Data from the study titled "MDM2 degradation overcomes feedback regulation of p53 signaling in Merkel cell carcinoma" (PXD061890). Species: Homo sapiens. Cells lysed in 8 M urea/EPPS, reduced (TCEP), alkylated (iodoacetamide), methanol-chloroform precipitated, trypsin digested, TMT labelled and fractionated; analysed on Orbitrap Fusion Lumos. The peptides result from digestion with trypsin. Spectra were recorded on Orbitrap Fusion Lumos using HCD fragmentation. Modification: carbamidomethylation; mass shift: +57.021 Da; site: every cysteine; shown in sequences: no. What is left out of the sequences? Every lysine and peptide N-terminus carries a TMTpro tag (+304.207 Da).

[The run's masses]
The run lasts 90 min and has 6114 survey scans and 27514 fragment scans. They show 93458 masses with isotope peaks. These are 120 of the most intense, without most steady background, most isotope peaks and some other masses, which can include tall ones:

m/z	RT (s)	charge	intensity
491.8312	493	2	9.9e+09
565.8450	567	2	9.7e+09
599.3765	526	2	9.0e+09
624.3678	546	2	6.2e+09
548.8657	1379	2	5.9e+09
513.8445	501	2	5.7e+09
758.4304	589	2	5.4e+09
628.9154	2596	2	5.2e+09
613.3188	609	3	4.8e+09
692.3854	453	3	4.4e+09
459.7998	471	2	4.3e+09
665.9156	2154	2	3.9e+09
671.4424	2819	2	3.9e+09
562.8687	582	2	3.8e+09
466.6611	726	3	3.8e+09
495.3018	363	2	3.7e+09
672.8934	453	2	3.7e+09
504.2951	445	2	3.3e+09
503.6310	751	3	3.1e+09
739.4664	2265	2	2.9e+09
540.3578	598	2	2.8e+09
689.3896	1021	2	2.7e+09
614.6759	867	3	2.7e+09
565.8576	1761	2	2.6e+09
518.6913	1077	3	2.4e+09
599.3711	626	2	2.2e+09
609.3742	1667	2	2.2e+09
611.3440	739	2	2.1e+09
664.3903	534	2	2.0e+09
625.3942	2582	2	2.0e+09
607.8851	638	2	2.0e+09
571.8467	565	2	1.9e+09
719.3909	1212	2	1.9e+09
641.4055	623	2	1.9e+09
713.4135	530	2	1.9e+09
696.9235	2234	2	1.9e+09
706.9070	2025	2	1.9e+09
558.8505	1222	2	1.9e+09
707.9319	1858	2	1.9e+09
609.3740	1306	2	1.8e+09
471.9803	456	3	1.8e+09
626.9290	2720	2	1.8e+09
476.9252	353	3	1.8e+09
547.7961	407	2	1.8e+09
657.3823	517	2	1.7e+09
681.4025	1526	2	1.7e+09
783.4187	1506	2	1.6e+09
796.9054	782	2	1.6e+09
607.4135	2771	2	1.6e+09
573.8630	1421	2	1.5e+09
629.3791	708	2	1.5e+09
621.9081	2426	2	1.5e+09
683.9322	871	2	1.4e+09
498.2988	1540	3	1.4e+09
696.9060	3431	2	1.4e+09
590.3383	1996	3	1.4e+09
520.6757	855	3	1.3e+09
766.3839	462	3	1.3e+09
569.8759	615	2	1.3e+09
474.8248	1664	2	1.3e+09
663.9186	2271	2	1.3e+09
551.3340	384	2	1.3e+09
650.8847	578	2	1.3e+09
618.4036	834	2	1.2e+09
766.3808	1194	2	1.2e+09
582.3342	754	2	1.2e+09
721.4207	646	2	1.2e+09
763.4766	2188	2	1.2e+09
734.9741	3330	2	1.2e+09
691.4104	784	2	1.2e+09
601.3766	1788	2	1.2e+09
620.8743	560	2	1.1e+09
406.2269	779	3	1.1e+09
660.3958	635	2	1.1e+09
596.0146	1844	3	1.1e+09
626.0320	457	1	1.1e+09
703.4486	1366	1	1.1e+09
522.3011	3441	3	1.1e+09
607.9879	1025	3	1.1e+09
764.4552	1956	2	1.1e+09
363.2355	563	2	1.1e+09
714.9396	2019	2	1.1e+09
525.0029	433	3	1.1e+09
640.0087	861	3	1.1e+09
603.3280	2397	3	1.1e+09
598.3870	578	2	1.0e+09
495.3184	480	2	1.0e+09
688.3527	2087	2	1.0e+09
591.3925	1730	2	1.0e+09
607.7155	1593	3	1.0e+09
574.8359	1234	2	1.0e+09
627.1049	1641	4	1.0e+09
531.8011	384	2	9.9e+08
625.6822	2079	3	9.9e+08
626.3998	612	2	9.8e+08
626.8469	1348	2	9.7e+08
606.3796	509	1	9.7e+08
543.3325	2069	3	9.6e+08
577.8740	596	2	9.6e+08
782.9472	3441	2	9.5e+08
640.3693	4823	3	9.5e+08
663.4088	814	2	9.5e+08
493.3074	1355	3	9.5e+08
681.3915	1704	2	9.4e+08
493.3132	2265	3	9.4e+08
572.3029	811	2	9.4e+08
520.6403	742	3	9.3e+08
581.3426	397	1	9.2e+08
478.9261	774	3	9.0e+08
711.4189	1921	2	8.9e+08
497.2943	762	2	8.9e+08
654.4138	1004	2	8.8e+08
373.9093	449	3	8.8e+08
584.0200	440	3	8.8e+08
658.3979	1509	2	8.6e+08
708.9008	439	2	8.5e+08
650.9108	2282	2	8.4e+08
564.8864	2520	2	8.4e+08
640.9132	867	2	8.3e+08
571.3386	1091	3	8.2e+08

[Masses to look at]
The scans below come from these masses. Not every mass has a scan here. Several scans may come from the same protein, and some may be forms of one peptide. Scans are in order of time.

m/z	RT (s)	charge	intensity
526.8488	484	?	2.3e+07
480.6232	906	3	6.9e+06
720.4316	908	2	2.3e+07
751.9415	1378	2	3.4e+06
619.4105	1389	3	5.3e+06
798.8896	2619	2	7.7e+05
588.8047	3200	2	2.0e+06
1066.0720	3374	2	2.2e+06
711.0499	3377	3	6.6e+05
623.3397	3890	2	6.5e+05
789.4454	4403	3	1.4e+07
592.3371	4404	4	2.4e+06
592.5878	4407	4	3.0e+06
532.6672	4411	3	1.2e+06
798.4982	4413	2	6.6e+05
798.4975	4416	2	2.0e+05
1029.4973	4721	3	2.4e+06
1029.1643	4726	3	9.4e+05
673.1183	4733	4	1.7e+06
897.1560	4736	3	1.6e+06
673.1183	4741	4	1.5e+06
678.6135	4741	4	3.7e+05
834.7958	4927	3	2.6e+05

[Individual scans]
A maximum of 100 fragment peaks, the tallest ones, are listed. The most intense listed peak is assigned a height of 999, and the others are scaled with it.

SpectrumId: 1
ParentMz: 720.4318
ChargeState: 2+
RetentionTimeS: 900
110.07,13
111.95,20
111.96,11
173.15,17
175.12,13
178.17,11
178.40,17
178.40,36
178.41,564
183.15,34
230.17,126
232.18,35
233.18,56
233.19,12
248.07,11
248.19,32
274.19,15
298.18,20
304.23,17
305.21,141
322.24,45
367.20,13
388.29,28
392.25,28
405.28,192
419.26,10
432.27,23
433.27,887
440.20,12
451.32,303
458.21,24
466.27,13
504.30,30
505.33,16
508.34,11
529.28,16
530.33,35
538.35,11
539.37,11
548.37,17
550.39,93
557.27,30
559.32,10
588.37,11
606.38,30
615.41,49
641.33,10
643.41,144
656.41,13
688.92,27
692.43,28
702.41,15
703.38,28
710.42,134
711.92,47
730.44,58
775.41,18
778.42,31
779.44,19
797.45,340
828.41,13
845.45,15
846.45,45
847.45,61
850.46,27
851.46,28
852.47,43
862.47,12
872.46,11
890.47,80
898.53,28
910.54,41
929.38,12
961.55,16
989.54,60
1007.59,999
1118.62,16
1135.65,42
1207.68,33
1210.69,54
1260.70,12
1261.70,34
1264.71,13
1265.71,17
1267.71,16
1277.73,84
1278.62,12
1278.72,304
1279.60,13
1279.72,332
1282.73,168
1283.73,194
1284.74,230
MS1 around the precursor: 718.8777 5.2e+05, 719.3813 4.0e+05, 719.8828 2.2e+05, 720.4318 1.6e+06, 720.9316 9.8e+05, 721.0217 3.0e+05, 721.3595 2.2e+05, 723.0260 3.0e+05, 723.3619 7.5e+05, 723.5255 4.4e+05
Fragment matches:
m/z 451.32: y1
m/z 550.39: y2
m/z 710.42: y3
m/z 797.45: y4
m/z 910.54: y5
m/z 1007.59: y6
m/z 504.30: y6++
m/z 433.27: b1
m/z 530.33: b2
m/z 643.41: b3
m/z 730.44: b4
m/z 890.47: b5
m/z 989.54: b6
m/z 779.44: y4-H2O
m/z 872.46: b5-H2O
m/z 405.28: a1
m/z 615.41: a3
m/z 862.47: a5
m/z 961.55: a6
m/z 711.92: precursor-NH3++
m/z 248.07: internal SC
m/z 298.18: internal PIS
m/z 458.21: internal PISC
m/z 557.27: internal PISCV
m/z 305.21: intact tag
Best match: QPISCVK
Confidence in the match: 0.99

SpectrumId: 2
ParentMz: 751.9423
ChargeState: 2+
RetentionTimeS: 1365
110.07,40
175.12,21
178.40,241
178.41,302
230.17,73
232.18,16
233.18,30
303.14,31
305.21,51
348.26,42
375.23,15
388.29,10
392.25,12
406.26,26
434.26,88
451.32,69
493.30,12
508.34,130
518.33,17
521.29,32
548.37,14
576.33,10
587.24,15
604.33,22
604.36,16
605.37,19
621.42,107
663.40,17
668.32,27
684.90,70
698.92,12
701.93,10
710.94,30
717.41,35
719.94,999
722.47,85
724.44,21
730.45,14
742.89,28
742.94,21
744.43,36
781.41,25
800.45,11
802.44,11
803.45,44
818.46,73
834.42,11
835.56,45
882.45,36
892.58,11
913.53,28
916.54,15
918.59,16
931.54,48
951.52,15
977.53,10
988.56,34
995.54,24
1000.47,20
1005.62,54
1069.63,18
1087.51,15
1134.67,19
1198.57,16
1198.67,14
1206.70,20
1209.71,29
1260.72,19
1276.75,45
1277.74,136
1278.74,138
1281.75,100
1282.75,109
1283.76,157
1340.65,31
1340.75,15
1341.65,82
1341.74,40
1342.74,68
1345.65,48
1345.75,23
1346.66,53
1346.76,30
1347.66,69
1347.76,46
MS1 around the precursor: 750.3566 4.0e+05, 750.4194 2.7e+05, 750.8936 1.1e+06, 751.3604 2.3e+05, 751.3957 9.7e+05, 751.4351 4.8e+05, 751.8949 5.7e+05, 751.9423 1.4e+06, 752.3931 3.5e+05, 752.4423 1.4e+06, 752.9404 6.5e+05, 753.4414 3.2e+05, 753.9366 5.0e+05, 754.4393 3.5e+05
Fragment matches:
m/z 451.32: y1
m/z 508.34: y2
m/z 621.42: y3
m/z 722.47: y4
m/z 835.56: y5
m/z 1069.63: y7
m/z 434.26: b1
m/z 521.29: b2
m/z 668.32: b3
m/z 781.41: b4
m/z 882.45: b5
m/z 995.54: b6
m/z 918.59: y6-CH4SO
m/z 1005.62: y7-CH4SO
m/z 604.33: b3-CH4SO
m/z 717.41: b4-CH4SO
m/z 818.46: b5-CH4SO
m/z 931.54: b6-CH4SO
m/z 977.53: b6-H2O
m/z 988.56: b7-CH4SO
m/z 406.26: a1
m/z 493.30: a2
m/z 719.94: precursor-CH4SO++
m/z 742.94: precursor-H2O++
m/z 305.21: intact tag
Best match: ESM(+15.99)LTLGK
Confidence in the match: 0.99

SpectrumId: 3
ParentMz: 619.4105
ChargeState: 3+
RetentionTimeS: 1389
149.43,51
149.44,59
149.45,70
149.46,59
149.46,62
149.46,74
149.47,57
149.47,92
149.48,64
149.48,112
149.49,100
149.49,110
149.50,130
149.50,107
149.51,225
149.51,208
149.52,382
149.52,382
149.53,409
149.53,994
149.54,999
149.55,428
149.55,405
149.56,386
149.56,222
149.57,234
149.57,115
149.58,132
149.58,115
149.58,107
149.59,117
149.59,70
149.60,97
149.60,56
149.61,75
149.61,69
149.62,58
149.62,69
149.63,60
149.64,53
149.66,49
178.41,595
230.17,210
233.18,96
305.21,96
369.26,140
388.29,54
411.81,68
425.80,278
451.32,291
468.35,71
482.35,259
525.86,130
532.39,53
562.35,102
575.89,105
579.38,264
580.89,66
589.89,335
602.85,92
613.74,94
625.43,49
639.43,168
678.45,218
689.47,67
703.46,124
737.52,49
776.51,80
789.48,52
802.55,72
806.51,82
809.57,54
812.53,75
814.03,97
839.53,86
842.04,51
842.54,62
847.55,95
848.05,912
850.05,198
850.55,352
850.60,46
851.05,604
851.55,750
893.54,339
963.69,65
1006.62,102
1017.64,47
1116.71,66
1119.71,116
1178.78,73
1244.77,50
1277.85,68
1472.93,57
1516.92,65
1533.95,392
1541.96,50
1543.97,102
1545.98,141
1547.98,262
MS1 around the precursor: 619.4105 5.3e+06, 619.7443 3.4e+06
Fragment matches:
m/z 451.32: y1
m/z 579.38: y2
m/z 678.45: y3
m/z 806.51: y4
m/z 893.54: y5
m/z 1006.62: y6
m/z 1119.71: y7
m/z 737.52: b1
m/z 369.26: b1++
m/z 850.60: b2
m/z 425.80: b2++
m/z 963.69: b3
m/z 482.35: b3++
m/z 525.86: b4++
m/z 1178.78: b5
m/z 589.89: b5++
m/z 1277.85: b6
m/z 639.43: b6++
m/z 703.46: b7++
m/z 562.35: y2-NH3
m/z 789.48: y4-NH3
m/z 580.89: b5-H2O++
m/z 613.74: precursor-NH3+++
m/z 305.21: intact tag
Best match: KLISQVQK
Confidence in the match: 0.99

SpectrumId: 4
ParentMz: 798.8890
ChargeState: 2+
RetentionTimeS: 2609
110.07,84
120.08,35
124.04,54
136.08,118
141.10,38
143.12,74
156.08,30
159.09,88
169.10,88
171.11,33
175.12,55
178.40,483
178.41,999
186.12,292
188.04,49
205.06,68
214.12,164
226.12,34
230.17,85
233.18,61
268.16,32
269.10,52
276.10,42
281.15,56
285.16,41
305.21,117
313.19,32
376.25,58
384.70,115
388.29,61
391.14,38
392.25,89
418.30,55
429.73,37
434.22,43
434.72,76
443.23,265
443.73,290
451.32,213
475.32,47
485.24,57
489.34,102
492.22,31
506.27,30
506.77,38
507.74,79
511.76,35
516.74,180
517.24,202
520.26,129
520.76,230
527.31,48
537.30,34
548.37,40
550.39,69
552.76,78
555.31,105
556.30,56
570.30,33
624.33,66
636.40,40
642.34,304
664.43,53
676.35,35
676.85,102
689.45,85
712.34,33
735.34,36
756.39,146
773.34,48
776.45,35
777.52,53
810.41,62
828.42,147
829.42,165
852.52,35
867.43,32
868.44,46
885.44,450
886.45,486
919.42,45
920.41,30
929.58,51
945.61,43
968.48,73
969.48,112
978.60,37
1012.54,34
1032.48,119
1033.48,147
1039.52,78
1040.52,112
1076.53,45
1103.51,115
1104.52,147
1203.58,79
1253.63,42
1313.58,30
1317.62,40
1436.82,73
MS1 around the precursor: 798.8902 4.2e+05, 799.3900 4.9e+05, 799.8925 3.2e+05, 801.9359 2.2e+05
Fragment matches:
m/z 281.15: y2
m/z 392.25: b1
m/z 555.31: b2
m/z 642.34: b3
m/z 828.42: b4
m/z 885.44: b5
m/z 1032.48: b6
m/z 1103.51: b7
m/z 537.30: b2-H2O
m/z 624.33: b3-H2O
m/z 810.41: b4-H2O
m/z 867.43: b5-H2O
m/z 968.48: b6-CH4SO
m/z 1039.52: b7-CH4SO
m/z 527.31: a2
m/z 136.08: immonium Y
m/z 159.09: immonium W
m/z 305.21: intact tag
m/z 886.45: b5 M+1
m/z 1033.48: b6 M+1
m/z 1104.52: b7 M+1
Best match: SYSWGM(+15.99)AVNVY
Confidence in the match: 0.99

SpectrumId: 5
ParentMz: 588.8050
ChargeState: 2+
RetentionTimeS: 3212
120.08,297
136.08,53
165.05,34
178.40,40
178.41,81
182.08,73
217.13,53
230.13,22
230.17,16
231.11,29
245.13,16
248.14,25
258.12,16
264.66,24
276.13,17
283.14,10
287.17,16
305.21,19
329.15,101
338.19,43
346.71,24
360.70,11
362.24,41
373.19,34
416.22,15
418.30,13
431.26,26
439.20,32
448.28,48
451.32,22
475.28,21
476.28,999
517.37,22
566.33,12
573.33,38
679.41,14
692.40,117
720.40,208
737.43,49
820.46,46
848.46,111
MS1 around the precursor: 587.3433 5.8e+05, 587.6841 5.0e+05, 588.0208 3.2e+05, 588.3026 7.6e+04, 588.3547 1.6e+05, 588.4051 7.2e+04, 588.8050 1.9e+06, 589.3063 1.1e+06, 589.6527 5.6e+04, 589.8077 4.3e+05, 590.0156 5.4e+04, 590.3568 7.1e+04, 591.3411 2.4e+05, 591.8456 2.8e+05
Fragment matches:
m/z 182.08: y1
m/z 329.15: y2
m/z 362.24: b1
m/z 476.28: b2
m/z 573.33: b3
m/z 720.40: b4
m/z 848.46: b5
m/z 439.20: y3-H2O
m/z 448.28: a2
m/z 692.40: a4
m/z 820.46: a5
m/z 217.13: internal PF-CO
m/z 245.13: internal PF
m/z 248.14: internal FQ-CO
m/z 276.13: internal FQ
m/z 373.19: internal PFQ
m/z 120.08: immonium F
m/z 136.08: immonium Y
m/z 305.21: intact tag
Best match: GNPFQFY
Confidence in the match: 0.99

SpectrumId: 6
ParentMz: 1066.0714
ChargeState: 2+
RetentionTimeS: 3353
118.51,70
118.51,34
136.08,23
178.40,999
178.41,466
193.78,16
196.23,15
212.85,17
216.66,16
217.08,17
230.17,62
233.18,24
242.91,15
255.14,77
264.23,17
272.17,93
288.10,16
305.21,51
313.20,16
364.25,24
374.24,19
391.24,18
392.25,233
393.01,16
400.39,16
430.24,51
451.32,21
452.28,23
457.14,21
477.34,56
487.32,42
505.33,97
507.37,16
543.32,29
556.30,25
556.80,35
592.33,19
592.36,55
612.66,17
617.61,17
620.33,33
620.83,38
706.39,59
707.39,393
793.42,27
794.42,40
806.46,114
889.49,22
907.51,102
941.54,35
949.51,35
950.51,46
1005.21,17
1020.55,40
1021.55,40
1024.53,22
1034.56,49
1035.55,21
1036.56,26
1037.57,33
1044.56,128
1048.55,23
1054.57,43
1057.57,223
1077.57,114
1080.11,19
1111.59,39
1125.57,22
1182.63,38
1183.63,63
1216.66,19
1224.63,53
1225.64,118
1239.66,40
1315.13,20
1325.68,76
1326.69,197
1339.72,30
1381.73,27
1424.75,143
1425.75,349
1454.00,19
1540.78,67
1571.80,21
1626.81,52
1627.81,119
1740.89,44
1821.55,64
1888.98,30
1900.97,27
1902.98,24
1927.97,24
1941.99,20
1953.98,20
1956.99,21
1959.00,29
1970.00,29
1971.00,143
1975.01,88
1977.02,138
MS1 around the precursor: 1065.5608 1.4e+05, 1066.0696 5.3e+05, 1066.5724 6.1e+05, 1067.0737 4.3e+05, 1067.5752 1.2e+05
Fragment matches:
m/z 272.17: y2
m/z 430.24: y4
m/z 543.32: y5
m/z 706.39: y6
m/z 793.42: y7
m/z 949.51: y9
m/z 1020.55: y10
m/z 1077.57: y11
m/z 1224.63: y12
m/z 1325.68: y13
m/z 1424.75: y14
m/z 1626.81: y16
m/z 392.25: b1
m/z 505.33: b2
m/z 592.36: b3
m/z 707.39: b4
m/z 806.46: b5
m/z 907.51: b6
m/z 1054.57: b7
m/z 1111.59: b8
m/z 1182.63: b9
m/z 1239.66: b10
m/z 1425.75: b12
m/z 255.14: y2-NH3
m/z 487.32: b2-H2O
m/z 889.49: b6-H2O
m/z 1036.56: b7-H2O
m/z 364.25: a1
m/z 477.34: a2
m/z 1057.57: precursor-NH3++
m/z 136.08: immonium Y
m/z 305.21: intact tag
m/z 1021.55: y10 M+1
m/z 1037.57: b7-H2O M+1
Best match: SISDVTFGAGVSYIGTPR
Confidence in the match: 0.99

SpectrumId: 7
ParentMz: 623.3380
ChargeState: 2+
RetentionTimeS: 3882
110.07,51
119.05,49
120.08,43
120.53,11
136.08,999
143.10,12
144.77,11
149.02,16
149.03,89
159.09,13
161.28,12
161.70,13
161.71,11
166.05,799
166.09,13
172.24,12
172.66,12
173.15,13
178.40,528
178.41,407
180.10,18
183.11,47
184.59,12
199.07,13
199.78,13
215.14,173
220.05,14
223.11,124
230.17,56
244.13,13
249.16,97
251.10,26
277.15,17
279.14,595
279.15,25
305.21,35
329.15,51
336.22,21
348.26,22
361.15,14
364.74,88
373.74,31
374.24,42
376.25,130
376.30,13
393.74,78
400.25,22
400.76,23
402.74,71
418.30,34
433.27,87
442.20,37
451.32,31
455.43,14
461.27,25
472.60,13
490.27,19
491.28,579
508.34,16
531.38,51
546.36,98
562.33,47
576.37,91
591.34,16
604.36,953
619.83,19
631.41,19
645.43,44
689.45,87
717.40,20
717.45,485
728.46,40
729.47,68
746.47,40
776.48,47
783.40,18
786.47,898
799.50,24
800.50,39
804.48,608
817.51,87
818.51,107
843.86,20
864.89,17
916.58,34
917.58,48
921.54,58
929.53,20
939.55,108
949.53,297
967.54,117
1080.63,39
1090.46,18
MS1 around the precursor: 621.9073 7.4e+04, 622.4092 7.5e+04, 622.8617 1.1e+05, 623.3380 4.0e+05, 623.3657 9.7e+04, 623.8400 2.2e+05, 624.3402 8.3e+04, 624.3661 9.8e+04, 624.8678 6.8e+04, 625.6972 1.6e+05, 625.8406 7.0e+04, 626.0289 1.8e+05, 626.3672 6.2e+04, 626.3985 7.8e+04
Fragment matches:
m/z 166.05: y1
m/z 279.14: y2
m/z 442.20: y3
m/z 376.25: b1
m/z 491.28: b2
m/z 604.36: b3
m/z 717.45: b4
m/z 804.48: b5
m/z 967.54: b6
m/z 1080.63: b7
m/z 215.14: y2-CH4SO
m/z 786.47: b5-H2O
m/z 949.53: b6-H2O
m/z 348.26: a1
m/z 576.37: a3
m/z 689.45: a4
m/z 776.48: a5
m/z 939.55: a6
m/z 591.34: precursor-CH4SO++
m/z 223.11: internal SY-CO
m/z 249.16: internal YL-CO
m/z 251.10: internal SY
m/z 277.15: internal YL
m/z 136.08: immonium Y
m/z 305.21: intact tag
Best match: ADLISYLM(+15.99)
Confidence in the match: 0.99

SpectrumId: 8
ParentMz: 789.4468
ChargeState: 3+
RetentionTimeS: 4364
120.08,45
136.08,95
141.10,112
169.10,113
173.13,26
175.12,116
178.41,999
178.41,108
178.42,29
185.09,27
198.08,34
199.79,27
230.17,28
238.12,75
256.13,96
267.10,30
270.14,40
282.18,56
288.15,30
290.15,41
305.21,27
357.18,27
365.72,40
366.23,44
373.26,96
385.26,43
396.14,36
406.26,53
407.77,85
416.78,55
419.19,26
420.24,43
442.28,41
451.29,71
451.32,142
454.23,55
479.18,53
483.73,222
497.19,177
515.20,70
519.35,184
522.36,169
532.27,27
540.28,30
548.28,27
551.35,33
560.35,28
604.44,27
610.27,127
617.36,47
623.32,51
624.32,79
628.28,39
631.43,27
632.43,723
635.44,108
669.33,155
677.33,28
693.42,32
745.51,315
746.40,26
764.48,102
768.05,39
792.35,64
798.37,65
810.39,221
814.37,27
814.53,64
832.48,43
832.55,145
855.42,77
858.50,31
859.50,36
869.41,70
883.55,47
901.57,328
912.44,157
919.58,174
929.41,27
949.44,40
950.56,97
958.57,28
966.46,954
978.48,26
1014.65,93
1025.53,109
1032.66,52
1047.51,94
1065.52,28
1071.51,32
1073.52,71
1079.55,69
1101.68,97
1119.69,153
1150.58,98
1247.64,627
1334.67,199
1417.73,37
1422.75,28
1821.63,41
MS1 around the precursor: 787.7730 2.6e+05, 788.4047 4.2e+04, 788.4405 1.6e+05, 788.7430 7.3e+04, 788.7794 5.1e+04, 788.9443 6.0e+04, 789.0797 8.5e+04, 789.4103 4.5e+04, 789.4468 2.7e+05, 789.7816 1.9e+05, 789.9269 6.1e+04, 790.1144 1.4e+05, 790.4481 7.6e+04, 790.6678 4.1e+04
Fragment matches:
m/z 175.12: y1
m/z 290.15: y2
m/z 419.19: y3
m/z 532.27: y4
m/z 669.33: y5
m/z 798.37: y6
m/z 869.41: y7
m/z 966.46: y8
m/z 483.73: y8++
m/z 1079.55: y9
m/z 540.28: y9++
m/z 1150.58: y10
m/z 1247.64: y11
m/z 624.32: y11++
m/z 1334.67: y12
m/z 406.26: b1
m/z 519.35: b2
m/z 632.43: b3
m/z 745.51: b4
m/z 832.55: b5
m/z 919.58: b6
m/z 1032.66: b7
m/z 1119.69: b8
m/z 949.44: y8-NH3
m/z 814.53: b5-H2O
m/z 901.57: b6-H2O
m/z 1014.65: b7-H2O
m/z 1101.68: b8-H2O
m/z 604.44: a3
m/z 141.10: internal PA-CO
m/z 169.10: internal PA
m/z 185.09: internal SP
m/z 238.12: internal SPA-H2O
m/z 256.13: internal SPA
m/z 270.14: internal ISS-H2O
m/z 282.18: internal PAL
m/z 288.15: internal ISS
m/z 548.28: internal PAEHL
m/z 677.33: internal PAEHLE
m/z 305.21: intact tag
Best match: TLLISSLSPALPAEHLEDR
Confidence in the match: 0.99

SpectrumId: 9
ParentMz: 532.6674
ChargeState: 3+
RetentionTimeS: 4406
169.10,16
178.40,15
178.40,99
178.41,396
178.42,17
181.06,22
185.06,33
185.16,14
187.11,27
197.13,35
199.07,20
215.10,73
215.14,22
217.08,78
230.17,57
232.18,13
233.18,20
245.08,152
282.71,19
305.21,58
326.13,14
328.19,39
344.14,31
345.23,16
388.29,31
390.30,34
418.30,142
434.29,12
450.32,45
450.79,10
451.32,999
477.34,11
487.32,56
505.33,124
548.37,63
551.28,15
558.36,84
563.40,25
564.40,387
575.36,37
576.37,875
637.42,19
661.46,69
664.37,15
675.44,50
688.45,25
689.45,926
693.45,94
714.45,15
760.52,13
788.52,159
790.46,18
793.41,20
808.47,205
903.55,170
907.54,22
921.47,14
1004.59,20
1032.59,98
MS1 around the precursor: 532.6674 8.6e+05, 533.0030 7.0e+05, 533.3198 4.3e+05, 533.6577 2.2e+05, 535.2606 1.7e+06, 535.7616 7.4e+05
Fragment matches:
m/z 451.32: y1
m/z 564.40: y2
m/z 282.71: y2++
m/z 693.45: y3
m/z 808.47: y4
m/z 907.54: y5
m/z 418.30: b1
m/z 505.33: b2
m/z 576.37: b3
m/z 689.45: b4
m/z 788.52: b5
m/z 903.55: b6
m/z 1032.59: b7
m/z 434.29: y1-NH3
m/z 675.44: y3-H2O
m/z 790.46: y4-H2O
m/z 487.32: b2-H2O
m/z 558.36: b3-H2O
m/z 390.30: a1
m/z 477.34: a2
m/z 548.37: a3
m/z 661.46: a4
m/z 760.52: a5
m/z 1004.59: a7
m/z 187.11: internal VD-CO
m/z 215.10: internal VD
m/z 217.08: internal DE-CO
m/z 245.08: internal DE
m/z 326.13: internal VDE-H2O
m/z 328.19: internal LVD
m/z 344.14: internal VDE
m/z 305.21: intact tag
Best match: ISALVDELK
Confidence in the match: 0.99

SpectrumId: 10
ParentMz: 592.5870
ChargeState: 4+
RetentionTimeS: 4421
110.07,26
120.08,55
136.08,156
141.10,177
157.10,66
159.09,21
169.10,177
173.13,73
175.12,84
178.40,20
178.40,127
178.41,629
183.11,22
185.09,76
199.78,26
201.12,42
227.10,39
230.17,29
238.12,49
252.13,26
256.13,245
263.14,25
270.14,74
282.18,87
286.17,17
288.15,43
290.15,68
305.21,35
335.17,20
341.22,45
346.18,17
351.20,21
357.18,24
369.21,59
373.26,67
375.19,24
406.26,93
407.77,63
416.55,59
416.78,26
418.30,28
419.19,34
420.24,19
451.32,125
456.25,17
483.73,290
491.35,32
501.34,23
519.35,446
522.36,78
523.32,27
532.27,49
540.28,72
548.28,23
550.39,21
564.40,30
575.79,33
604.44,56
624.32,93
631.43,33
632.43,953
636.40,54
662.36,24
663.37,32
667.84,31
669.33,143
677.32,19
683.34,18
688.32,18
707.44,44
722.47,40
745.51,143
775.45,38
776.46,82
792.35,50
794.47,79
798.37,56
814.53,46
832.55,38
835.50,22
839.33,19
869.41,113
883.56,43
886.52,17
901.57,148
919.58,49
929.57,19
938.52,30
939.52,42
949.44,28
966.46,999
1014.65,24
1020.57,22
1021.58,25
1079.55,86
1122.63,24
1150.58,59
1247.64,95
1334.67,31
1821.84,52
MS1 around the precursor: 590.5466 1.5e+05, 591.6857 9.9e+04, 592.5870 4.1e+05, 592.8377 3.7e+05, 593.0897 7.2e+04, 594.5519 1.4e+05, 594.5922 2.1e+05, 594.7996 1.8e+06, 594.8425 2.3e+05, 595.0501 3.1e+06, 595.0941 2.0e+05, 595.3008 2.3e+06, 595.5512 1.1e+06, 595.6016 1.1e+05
Fragment matches:
m/z 175.12: y1
m/z 290.15: y2
m/z 419.19: y3
m/z 532.27: y4
m/z 669.33: y5
m/z 335.17: y5++
m/z 798.37: y6
m/z 869.41: y7
m/z 966.46: y8
m/z 483.73: y8++
m/z 1079.55: y9
m/z 540.28: y9++
m/z 1150.58: y10
m/z 575.79: y10++
m/z 1247.64: y11
m/z 624.32: y11++
m/z 416.55: y11+++
m/z 1334.67: y12
m/z 667.84: y12++
m/z 406.26: b1
m/z 519.35: b2
m/z 632.43: b3
m/z 745.51: b4
m/z 832.55: b5
m/z 919.58: b6
m/z 949.44: y8-NH3
m/z 501.34: b2-H2O
m/z 814.53: b5-H2O
m/z 901.57: b6-H2O
m/z 1014.65: b7-H2O
m/z 491.35: a2
m/z 604.44: a3
m/z 141.10: internal PA-CO
m/z 157.10: internal SP-CO
m/z 169.10: internal PA
m/z 173.13: internal IS-CO
m/z 183.11: internal IS-H2O
m/z 185.09: internal SP
m/z 201.12: internal IS
m/z 238.12: internal SPA-H2O
m/z 256.13: internal SPA
m/z 270.14: internal ISS-H2O
m/z 282.18: internal PAL
m/z 288.15: internal ISS
m/z 369.21: internal LSPA
m/z 375.19: internal SSLS
m/z 548.28: internal PAEHL
m/z 677.32: internal PAEHLE
m/z 110.07: immonium H
m/z 305.21: intact tag
Best match: TLLISSLSPALPAEHLEDR with an M+1 precursor
Confidence in the match: 0.99

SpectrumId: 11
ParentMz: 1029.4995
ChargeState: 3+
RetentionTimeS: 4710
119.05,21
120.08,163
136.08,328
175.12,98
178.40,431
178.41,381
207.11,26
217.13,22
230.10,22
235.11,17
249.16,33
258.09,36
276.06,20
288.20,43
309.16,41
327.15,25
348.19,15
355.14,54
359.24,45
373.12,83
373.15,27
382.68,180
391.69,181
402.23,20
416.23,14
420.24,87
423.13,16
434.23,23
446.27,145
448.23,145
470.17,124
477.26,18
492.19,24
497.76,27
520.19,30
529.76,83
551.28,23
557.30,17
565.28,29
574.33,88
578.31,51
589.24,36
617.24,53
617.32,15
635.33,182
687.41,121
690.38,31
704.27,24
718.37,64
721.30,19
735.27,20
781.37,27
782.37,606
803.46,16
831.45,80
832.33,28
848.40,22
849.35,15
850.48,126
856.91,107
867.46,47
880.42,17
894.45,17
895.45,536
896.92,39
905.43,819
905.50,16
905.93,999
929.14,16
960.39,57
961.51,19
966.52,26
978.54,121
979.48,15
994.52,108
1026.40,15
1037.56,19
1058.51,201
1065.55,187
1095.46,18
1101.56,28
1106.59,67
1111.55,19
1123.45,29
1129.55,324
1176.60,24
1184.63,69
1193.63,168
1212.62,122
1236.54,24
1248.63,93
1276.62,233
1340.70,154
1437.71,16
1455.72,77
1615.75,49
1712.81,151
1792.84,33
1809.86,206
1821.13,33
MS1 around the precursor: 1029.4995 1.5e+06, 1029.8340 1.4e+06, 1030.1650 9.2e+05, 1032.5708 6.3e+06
Fragment matches:
m/z 175.12: y1
m/z 288.20: y2
m/z 359.24: y3
m/z 446.27: y4
m/z 574.33: y5
m/z 687.41: y6
m/z 850.48: y7
m/z 978.54: y8
m/z 1106.59: y9
m/z 1193.63: y10
m/z 1340.70: y11
m/z 1455.72: y12
m/z 1615.75: y13
m/z 1712.81: y14
m/z 856.91: y14++
m/z 1809.86: y15
m/z 905.43: y15++
m/z 420.24: b1
m/z 477.26: b2
m/z 578.31: b3
m/z 635.33: b4
m/z 782.37: b5
m/z 895.45: b6
m/z 1058.51: b7
m/z 1129.55: b8
m/z 1276.62: b9
m/z 557.30: y5-NH3
m/z 961.51: y8-NH3
m/z 1176.60: y10-NH3
m/z 1437.71: y12-H2O
m/z 848.40: y14-NH3++
m/z 1792.84: y15-NH3
m/z 896.92: y15-NH3++
m/z 617.32: b4-H2O
m/z 718.37: b5-CH4SO
m/z 831.45: b6-CH4SO
m/z 994.52: b7-CH4SO
m/z 1065.55: b8-CH4SO
m/z 1111.55: b8-H2O
m/z 1212.62: b9-CH4SO
m/z 867.46: a6
m/z 1101.56: a8
m/z 1248.63: a9
m/z 207.11: internal YA-CO
m/z 230.10: internal PC-CO
m/z 235.11: internal YA
m/z 258.09: internal PC
m/z 276.06: internal CD
m/z 348.19: internal LYA
m/z 355.14: internal PPC
m/z 373.12: internal PCD
m/z 423.13: internal CDF
m/z 470.17: internal PPCD
m/z 520.19: internal PCDF
m/z 617.24: internal PPCDF
m/z 704.27: internal PPCDFS
m/z 735.27: internal PCDFSQ
m/z 120.08: immonium F
m/z 136.08: immonium Y
m/z 905.93: y15++ M+1
Best match: DGTGM(+15.99)LYAFPPCDFSQQYLQSALR with an M+1 precursor
Confidence in the match: 0.99

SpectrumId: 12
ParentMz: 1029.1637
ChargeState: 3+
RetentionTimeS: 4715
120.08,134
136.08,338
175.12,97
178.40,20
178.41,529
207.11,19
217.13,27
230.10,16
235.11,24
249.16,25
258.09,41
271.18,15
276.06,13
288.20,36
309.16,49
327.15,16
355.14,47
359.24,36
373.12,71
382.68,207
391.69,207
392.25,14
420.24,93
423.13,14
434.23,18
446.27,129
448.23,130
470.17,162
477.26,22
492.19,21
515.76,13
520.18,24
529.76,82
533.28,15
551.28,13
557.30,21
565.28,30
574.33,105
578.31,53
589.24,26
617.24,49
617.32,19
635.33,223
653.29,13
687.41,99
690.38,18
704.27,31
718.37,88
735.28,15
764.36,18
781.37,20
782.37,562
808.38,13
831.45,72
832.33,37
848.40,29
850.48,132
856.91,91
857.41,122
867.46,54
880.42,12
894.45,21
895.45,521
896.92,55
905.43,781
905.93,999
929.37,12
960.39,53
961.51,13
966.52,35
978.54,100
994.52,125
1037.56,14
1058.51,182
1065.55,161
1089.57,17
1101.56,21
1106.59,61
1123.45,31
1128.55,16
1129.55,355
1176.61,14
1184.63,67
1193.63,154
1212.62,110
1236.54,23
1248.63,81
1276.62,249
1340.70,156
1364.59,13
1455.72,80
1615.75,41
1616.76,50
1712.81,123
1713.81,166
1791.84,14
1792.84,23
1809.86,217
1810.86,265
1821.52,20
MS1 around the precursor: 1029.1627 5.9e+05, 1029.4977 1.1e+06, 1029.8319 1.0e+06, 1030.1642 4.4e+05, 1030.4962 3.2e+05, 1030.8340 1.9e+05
Fragment matches:
m/z 175.12: y1
m/z 288.20: y2
m/z 359.24: y3
m/z 446.27: y4
m/z 574.33: y5
m/z 687.41: y6
m/z 850.48: y7
m/z 978.54: y8
m/z 1106.59: y9
m/z 1193.63: y10
m/z 1340.70: y11
m/z 1455.72: y12
m/z 1615.75: y13
m/z 808.38: y13++
m/z 1712.81: y14
m/z 856.91: y14++
m/z 1809.86: y15
m/z 905.43: y15++
m/z 420.24: b1
m/z 477.26: b2
m/z 578.31: b3
m/z 635.33: b4
m/z 782.37: b5
m/z 895.45: b6
m/z 1058.51: b7
m/z 1129.55: b8
m/z 1276.62: b9
m/z 271.18: y2-NH3
m/z 557.30: y5-NH3
m/z 961.51: y8-NH3
m/z 1089.57: y9-NH3
m/z 1176.61: y10-NH3
m/z 848.40: y14-NH3++
m/z 1791.84: y15-H2O
m/z 1792.84: y15-NH3
m/z 896.92: y15-NH3++
m/z 617.32: b4-H2O
m/z 718.37: b5-CH4SO
m/z 764.36: b5-H2O
m/z 831.45: b6-CH4SO
m/z 994.52: b7-CH4SO
m/z 1065.55: b8-CH4SO
m/z 1212.62: b9-CH4SO
m/z 392.25: a1
m/z 867.46: a6
m/z 1101.56: a8
m/z 1248.63: a9
m/z 207.11: internal YA-CO
m/z 230.10: internal PC-CO
m/z 235.11: internal YA
m/z 258.09: internal PC
m/z 276.06: internal CD
m/z 355.14: internal PPC
m/z 373.12: internal PCD
m/z 423.13: internal CDF
m/z 470.17: internal PPCD
m/z 520.18: internal PCDF
m/z 617.24: internal PPCDF
m/z 704.27: internal PPCDFS
m/z 735.28: internal PCDFSQ
m/z 120.08: immonium F
m/z 136.08: immonium Y
m/z 857.41: y14++ M+1
m/z 905.93: y15++ M+1
m/z 1616.76: y13 M+1
m/z 1713.81: y14 M+1
m/z 1810.86: y15 M+1
Best match: DGTGM(+15.99)LYAFPPCDFSQQYLQSALR
Confidence in the match: 0.99

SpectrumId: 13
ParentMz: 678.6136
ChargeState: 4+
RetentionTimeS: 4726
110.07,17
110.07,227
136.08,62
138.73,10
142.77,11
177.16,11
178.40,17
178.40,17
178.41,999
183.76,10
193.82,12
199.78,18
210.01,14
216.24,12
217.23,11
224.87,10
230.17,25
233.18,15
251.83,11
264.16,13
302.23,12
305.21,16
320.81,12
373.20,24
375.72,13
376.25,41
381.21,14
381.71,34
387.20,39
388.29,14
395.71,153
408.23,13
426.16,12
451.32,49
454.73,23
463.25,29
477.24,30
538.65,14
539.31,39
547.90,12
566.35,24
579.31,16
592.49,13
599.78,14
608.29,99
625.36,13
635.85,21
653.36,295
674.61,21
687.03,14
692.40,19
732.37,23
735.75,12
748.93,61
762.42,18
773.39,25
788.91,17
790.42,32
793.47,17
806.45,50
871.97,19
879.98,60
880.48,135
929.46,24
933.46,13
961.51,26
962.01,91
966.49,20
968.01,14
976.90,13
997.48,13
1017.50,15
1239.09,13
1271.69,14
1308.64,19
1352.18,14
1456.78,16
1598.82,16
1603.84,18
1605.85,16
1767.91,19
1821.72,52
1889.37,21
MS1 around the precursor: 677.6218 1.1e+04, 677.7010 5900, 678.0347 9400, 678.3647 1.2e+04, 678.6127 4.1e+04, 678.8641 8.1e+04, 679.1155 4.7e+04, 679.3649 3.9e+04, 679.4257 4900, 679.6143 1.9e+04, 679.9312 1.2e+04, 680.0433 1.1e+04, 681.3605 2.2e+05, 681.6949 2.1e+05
Fragment matches:
m/z 451.32: y1
m/z 566.35: y2
m/z 793.47: y4
m/z 579.31: y7++
m/z 635.85: y8++
m/z 692.40: y9++
m/z 748.93: y10++
m/z 806.45: y11++
m/z 879.98: y12++
m/z 961.51: y13++
m/z 687.03: y14+++
m/z 376.25: b1
m/z 539.31: b2
m/z 653.36: b3
m/z 790.42: b4
m/z 395.71: b4++
m/z 477.24: b5++
m/z 608.29: b7++
m/z 773.39: b4-NH3
m/z 387.20: b4-NH3++
m/z 599.78: b7-NH3++
m/z 625.36: a3
m/z 762.42: a4
m/z 426.16: internal YFD
m/z 110.07: immonium H
m/z 136.08: immonium Y
m/z 305.21: intact tag
Best match: AYNHYFDLIIINDNLDK + a sodium ion in place of a proton (+21.982 Da) (site open)
Confidence in the match: 0.90

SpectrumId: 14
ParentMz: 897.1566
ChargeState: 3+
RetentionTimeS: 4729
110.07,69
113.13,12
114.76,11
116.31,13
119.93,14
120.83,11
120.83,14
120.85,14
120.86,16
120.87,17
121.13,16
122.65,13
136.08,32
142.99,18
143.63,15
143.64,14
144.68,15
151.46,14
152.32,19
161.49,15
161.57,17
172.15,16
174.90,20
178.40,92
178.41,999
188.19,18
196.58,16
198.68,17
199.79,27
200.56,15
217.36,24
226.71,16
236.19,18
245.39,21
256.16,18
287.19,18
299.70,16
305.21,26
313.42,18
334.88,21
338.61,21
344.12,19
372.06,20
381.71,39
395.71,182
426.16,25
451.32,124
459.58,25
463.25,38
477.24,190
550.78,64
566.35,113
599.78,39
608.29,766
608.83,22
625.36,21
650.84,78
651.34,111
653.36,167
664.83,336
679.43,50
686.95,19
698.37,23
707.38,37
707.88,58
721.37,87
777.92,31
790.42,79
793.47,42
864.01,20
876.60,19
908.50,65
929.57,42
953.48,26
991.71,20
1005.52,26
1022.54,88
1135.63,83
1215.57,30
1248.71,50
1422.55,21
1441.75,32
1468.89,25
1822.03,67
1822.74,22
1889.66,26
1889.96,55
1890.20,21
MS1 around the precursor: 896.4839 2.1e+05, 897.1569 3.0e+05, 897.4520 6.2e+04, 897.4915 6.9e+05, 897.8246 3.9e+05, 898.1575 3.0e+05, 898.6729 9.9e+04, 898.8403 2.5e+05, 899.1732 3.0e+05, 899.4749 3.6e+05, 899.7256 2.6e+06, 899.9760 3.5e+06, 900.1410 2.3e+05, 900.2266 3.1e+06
Against scan 13, the neutral mass is about 21.98 Da lighter. Recurring here: scan 13's b3, b4, b4++, b5++, b7++, y1, y2 and y4.
Fragment matches:
m/z 451.32: y1
m/z 566.35: y2
m/z 679.43: y3
m/z 793.47: y4
m/z 908.50: y5
m/z 1022.54: y6
m/z 1135.63: y7
m/z 1248.71: y8
m/z 653.36: b3
m/z 790.42: b4
m/z 395.71: b4++
m/z 953.48: b5
m/z 477.24: b5++
m/z 550.78: b6++
m/z 1215.57: b7
m/z 608.29: b7++
m/z 664.83: b8++
m/z 1441.75: b9
m/z 721.37: b9++
m/z 777.92: b10++
m/z 1005.52: y6-NH3
m/z 599.78: b7-NH3++
m/z 625.36: a3
m/z 344.12: internal NDN
m/z 426.16: internal YFD
m/z 110.07: immonium H
m/z 136.08: immonium Y
m/z 305.21: intact tag
Best match: AYNHYFDLIIINDNLDK
Confidence in the match: 0.99

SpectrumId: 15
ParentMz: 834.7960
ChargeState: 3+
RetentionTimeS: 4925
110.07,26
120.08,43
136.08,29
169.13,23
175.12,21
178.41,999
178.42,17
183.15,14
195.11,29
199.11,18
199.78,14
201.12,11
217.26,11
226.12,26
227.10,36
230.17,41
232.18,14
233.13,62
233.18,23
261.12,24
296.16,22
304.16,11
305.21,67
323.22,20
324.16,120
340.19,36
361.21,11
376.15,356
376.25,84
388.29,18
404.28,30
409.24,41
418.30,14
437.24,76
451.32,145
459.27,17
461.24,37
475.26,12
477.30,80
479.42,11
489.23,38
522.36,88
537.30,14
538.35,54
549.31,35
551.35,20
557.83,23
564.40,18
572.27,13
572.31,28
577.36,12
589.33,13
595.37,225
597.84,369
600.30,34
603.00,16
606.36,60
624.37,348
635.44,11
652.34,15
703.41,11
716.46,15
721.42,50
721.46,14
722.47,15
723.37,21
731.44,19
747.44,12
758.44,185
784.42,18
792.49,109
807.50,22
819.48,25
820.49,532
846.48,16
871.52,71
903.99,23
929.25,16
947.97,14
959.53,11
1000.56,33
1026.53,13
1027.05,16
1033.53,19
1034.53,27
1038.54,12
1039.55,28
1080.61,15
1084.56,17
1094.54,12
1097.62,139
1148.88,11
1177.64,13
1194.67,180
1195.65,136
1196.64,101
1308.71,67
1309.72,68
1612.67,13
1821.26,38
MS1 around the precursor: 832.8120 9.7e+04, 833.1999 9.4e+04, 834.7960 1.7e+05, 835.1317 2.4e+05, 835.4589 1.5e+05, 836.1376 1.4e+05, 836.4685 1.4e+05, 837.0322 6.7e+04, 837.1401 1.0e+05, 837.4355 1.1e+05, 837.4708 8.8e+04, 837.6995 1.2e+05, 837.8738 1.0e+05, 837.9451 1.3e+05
Fragment matches:
m/z 451.32: y1
m/z 538.35: y2
m/z 595.37: y3
m/z 758.44: y4
m/z 871.52: y5
m/z 1000.56: y6
m/z 1097.62: y7
m/z 549.31: y7++
m/z 1194.67: y8
m/z 597.84: y8++
m/z 376.25: b1
m/z 477.30: b2
m/z 624.37: b3
m/z 721.42: b4
m/z 820.49: b5
m/z 1080.61: b7
m/z 1308.71: b9
m/z 577.36: y3-H2O
m/z 784.42: y11-H2O++
m/z 606.36: b3-H2O
m/z 703.41: b4-H2O
m/z 792.49: a5
m/z 195.11: internal PP
m/z 199.11: internal PE-CO
m/z 227.10: internal PE
m/z 233.13: internal PY-CO
m/z 261.12: internal PY
m/z 324.16: internal PPE
m/z 340.19: internal PEL
m/z 376.15: internal PYD
m/z 437.24: internal LPPE
m/z 489.23: internal PYDL
m/z 572.27: internal PVPYD
m/z 600.30: internal PPELY
m/z 120.08: immonium F
m/z 136.08: immonium Y
m/z 305.21: intact tag
m/z 1309.72: b9 M+1
Best match: ATFPVPYDLPPELYGSK
Confidence in the match: 0.99

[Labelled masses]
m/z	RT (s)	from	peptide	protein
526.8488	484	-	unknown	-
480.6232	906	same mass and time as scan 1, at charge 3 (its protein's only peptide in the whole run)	QPISCVK	NIFK (rests on one peptide)
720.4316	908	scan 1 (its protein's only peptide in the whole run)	QPISCVK	NIFK (rests on one peptide)
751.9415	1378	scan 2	ESM(+15.99)LTLGK	TDP1
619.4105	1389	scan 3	KLISQVQK	NCAPD3
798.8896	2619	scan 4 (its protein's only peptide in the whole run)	SYSWGM(+15.99)AVNVY	MAPRE2 (rests on one peptide)
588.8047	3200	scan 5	GNPFQFY	TDP1
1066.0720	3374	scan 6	SISDVTFGAGVSYIGTPR	NCAPD3
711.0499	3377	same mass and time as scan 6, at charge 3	SISDVTFGAGVSYIGTPR	NCAPD3
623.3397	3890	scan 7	ADLISYLM(+15.99)	TDP1
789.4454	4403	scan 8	TLLISSLSPALPAEHLEDR	RBM15B
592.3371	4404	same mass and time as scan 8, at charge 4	TLLISSLSPALPAEHLEDR	RBM15B
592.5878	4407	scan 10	TLLISSLSPALPAEHLEDR with an M+1 precursor	RBM15B
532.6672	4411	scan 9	ISALVDELK	NCAPD3
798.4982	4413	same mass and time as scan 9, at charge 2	ISALVDELK	NCAPD3
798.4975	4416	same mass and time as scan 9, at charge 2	ISALVDELK	NCAPD3
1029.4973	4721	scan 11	DGTGM(+15.99)LYAFPPCDFSQQYLQSALR with an M+1 precursor	RBM15B
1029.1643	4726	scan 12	DGTGM(+15.99)LYAFPPCDFSQQYLQSALR	RBM15B
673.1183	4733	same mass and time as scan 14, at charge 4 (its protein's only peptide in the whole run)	AYNHYFDLIIINDNLDK	PALS2 (rests on one peptide)
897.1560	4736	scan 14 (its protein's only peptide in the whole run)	AYNHYFDLIIINDNLDK	PALS2 (rests on one peptide)
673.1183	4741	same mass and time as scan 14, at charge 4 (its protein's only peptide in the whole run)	AYNHYFDLIIINDNLDK	PALS2 (rests on one peptide)
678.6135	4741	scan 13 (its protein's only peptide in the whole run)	AYNHYFDLIIINDNLDK with a sodium ion in place of a proton (+21.982 Da) (unlocalised)	PALS2 (rests on one peptide)
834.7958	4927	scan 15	ATFPVPYDLPPELYGSK	TDP1

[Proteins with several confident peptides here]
- Scans 2, 5, 7 and 15: 4 peptides of Tyrosyl-DNA phosphodiesterase 1 (TDP1, Q9NUW8). These scans cover residues 161-167, 321-328, 418-425 and 568-584 of its 608 residues.
- Scans 3, 6 and 9: 3 peptides of Condensin-2 complex subunit D3 (NCAPD3, P42695). These scans cover residues 338-346, 1187-1194 and 1419-1436 of its 1498 residues.
- Scans 8, 10, 11 and 12: 2 peptides of Putative RNA-binding protein 15B (RBM15B, Q8NDT2). These scans cover residues 140-158 and 848-871 of its 890 residues.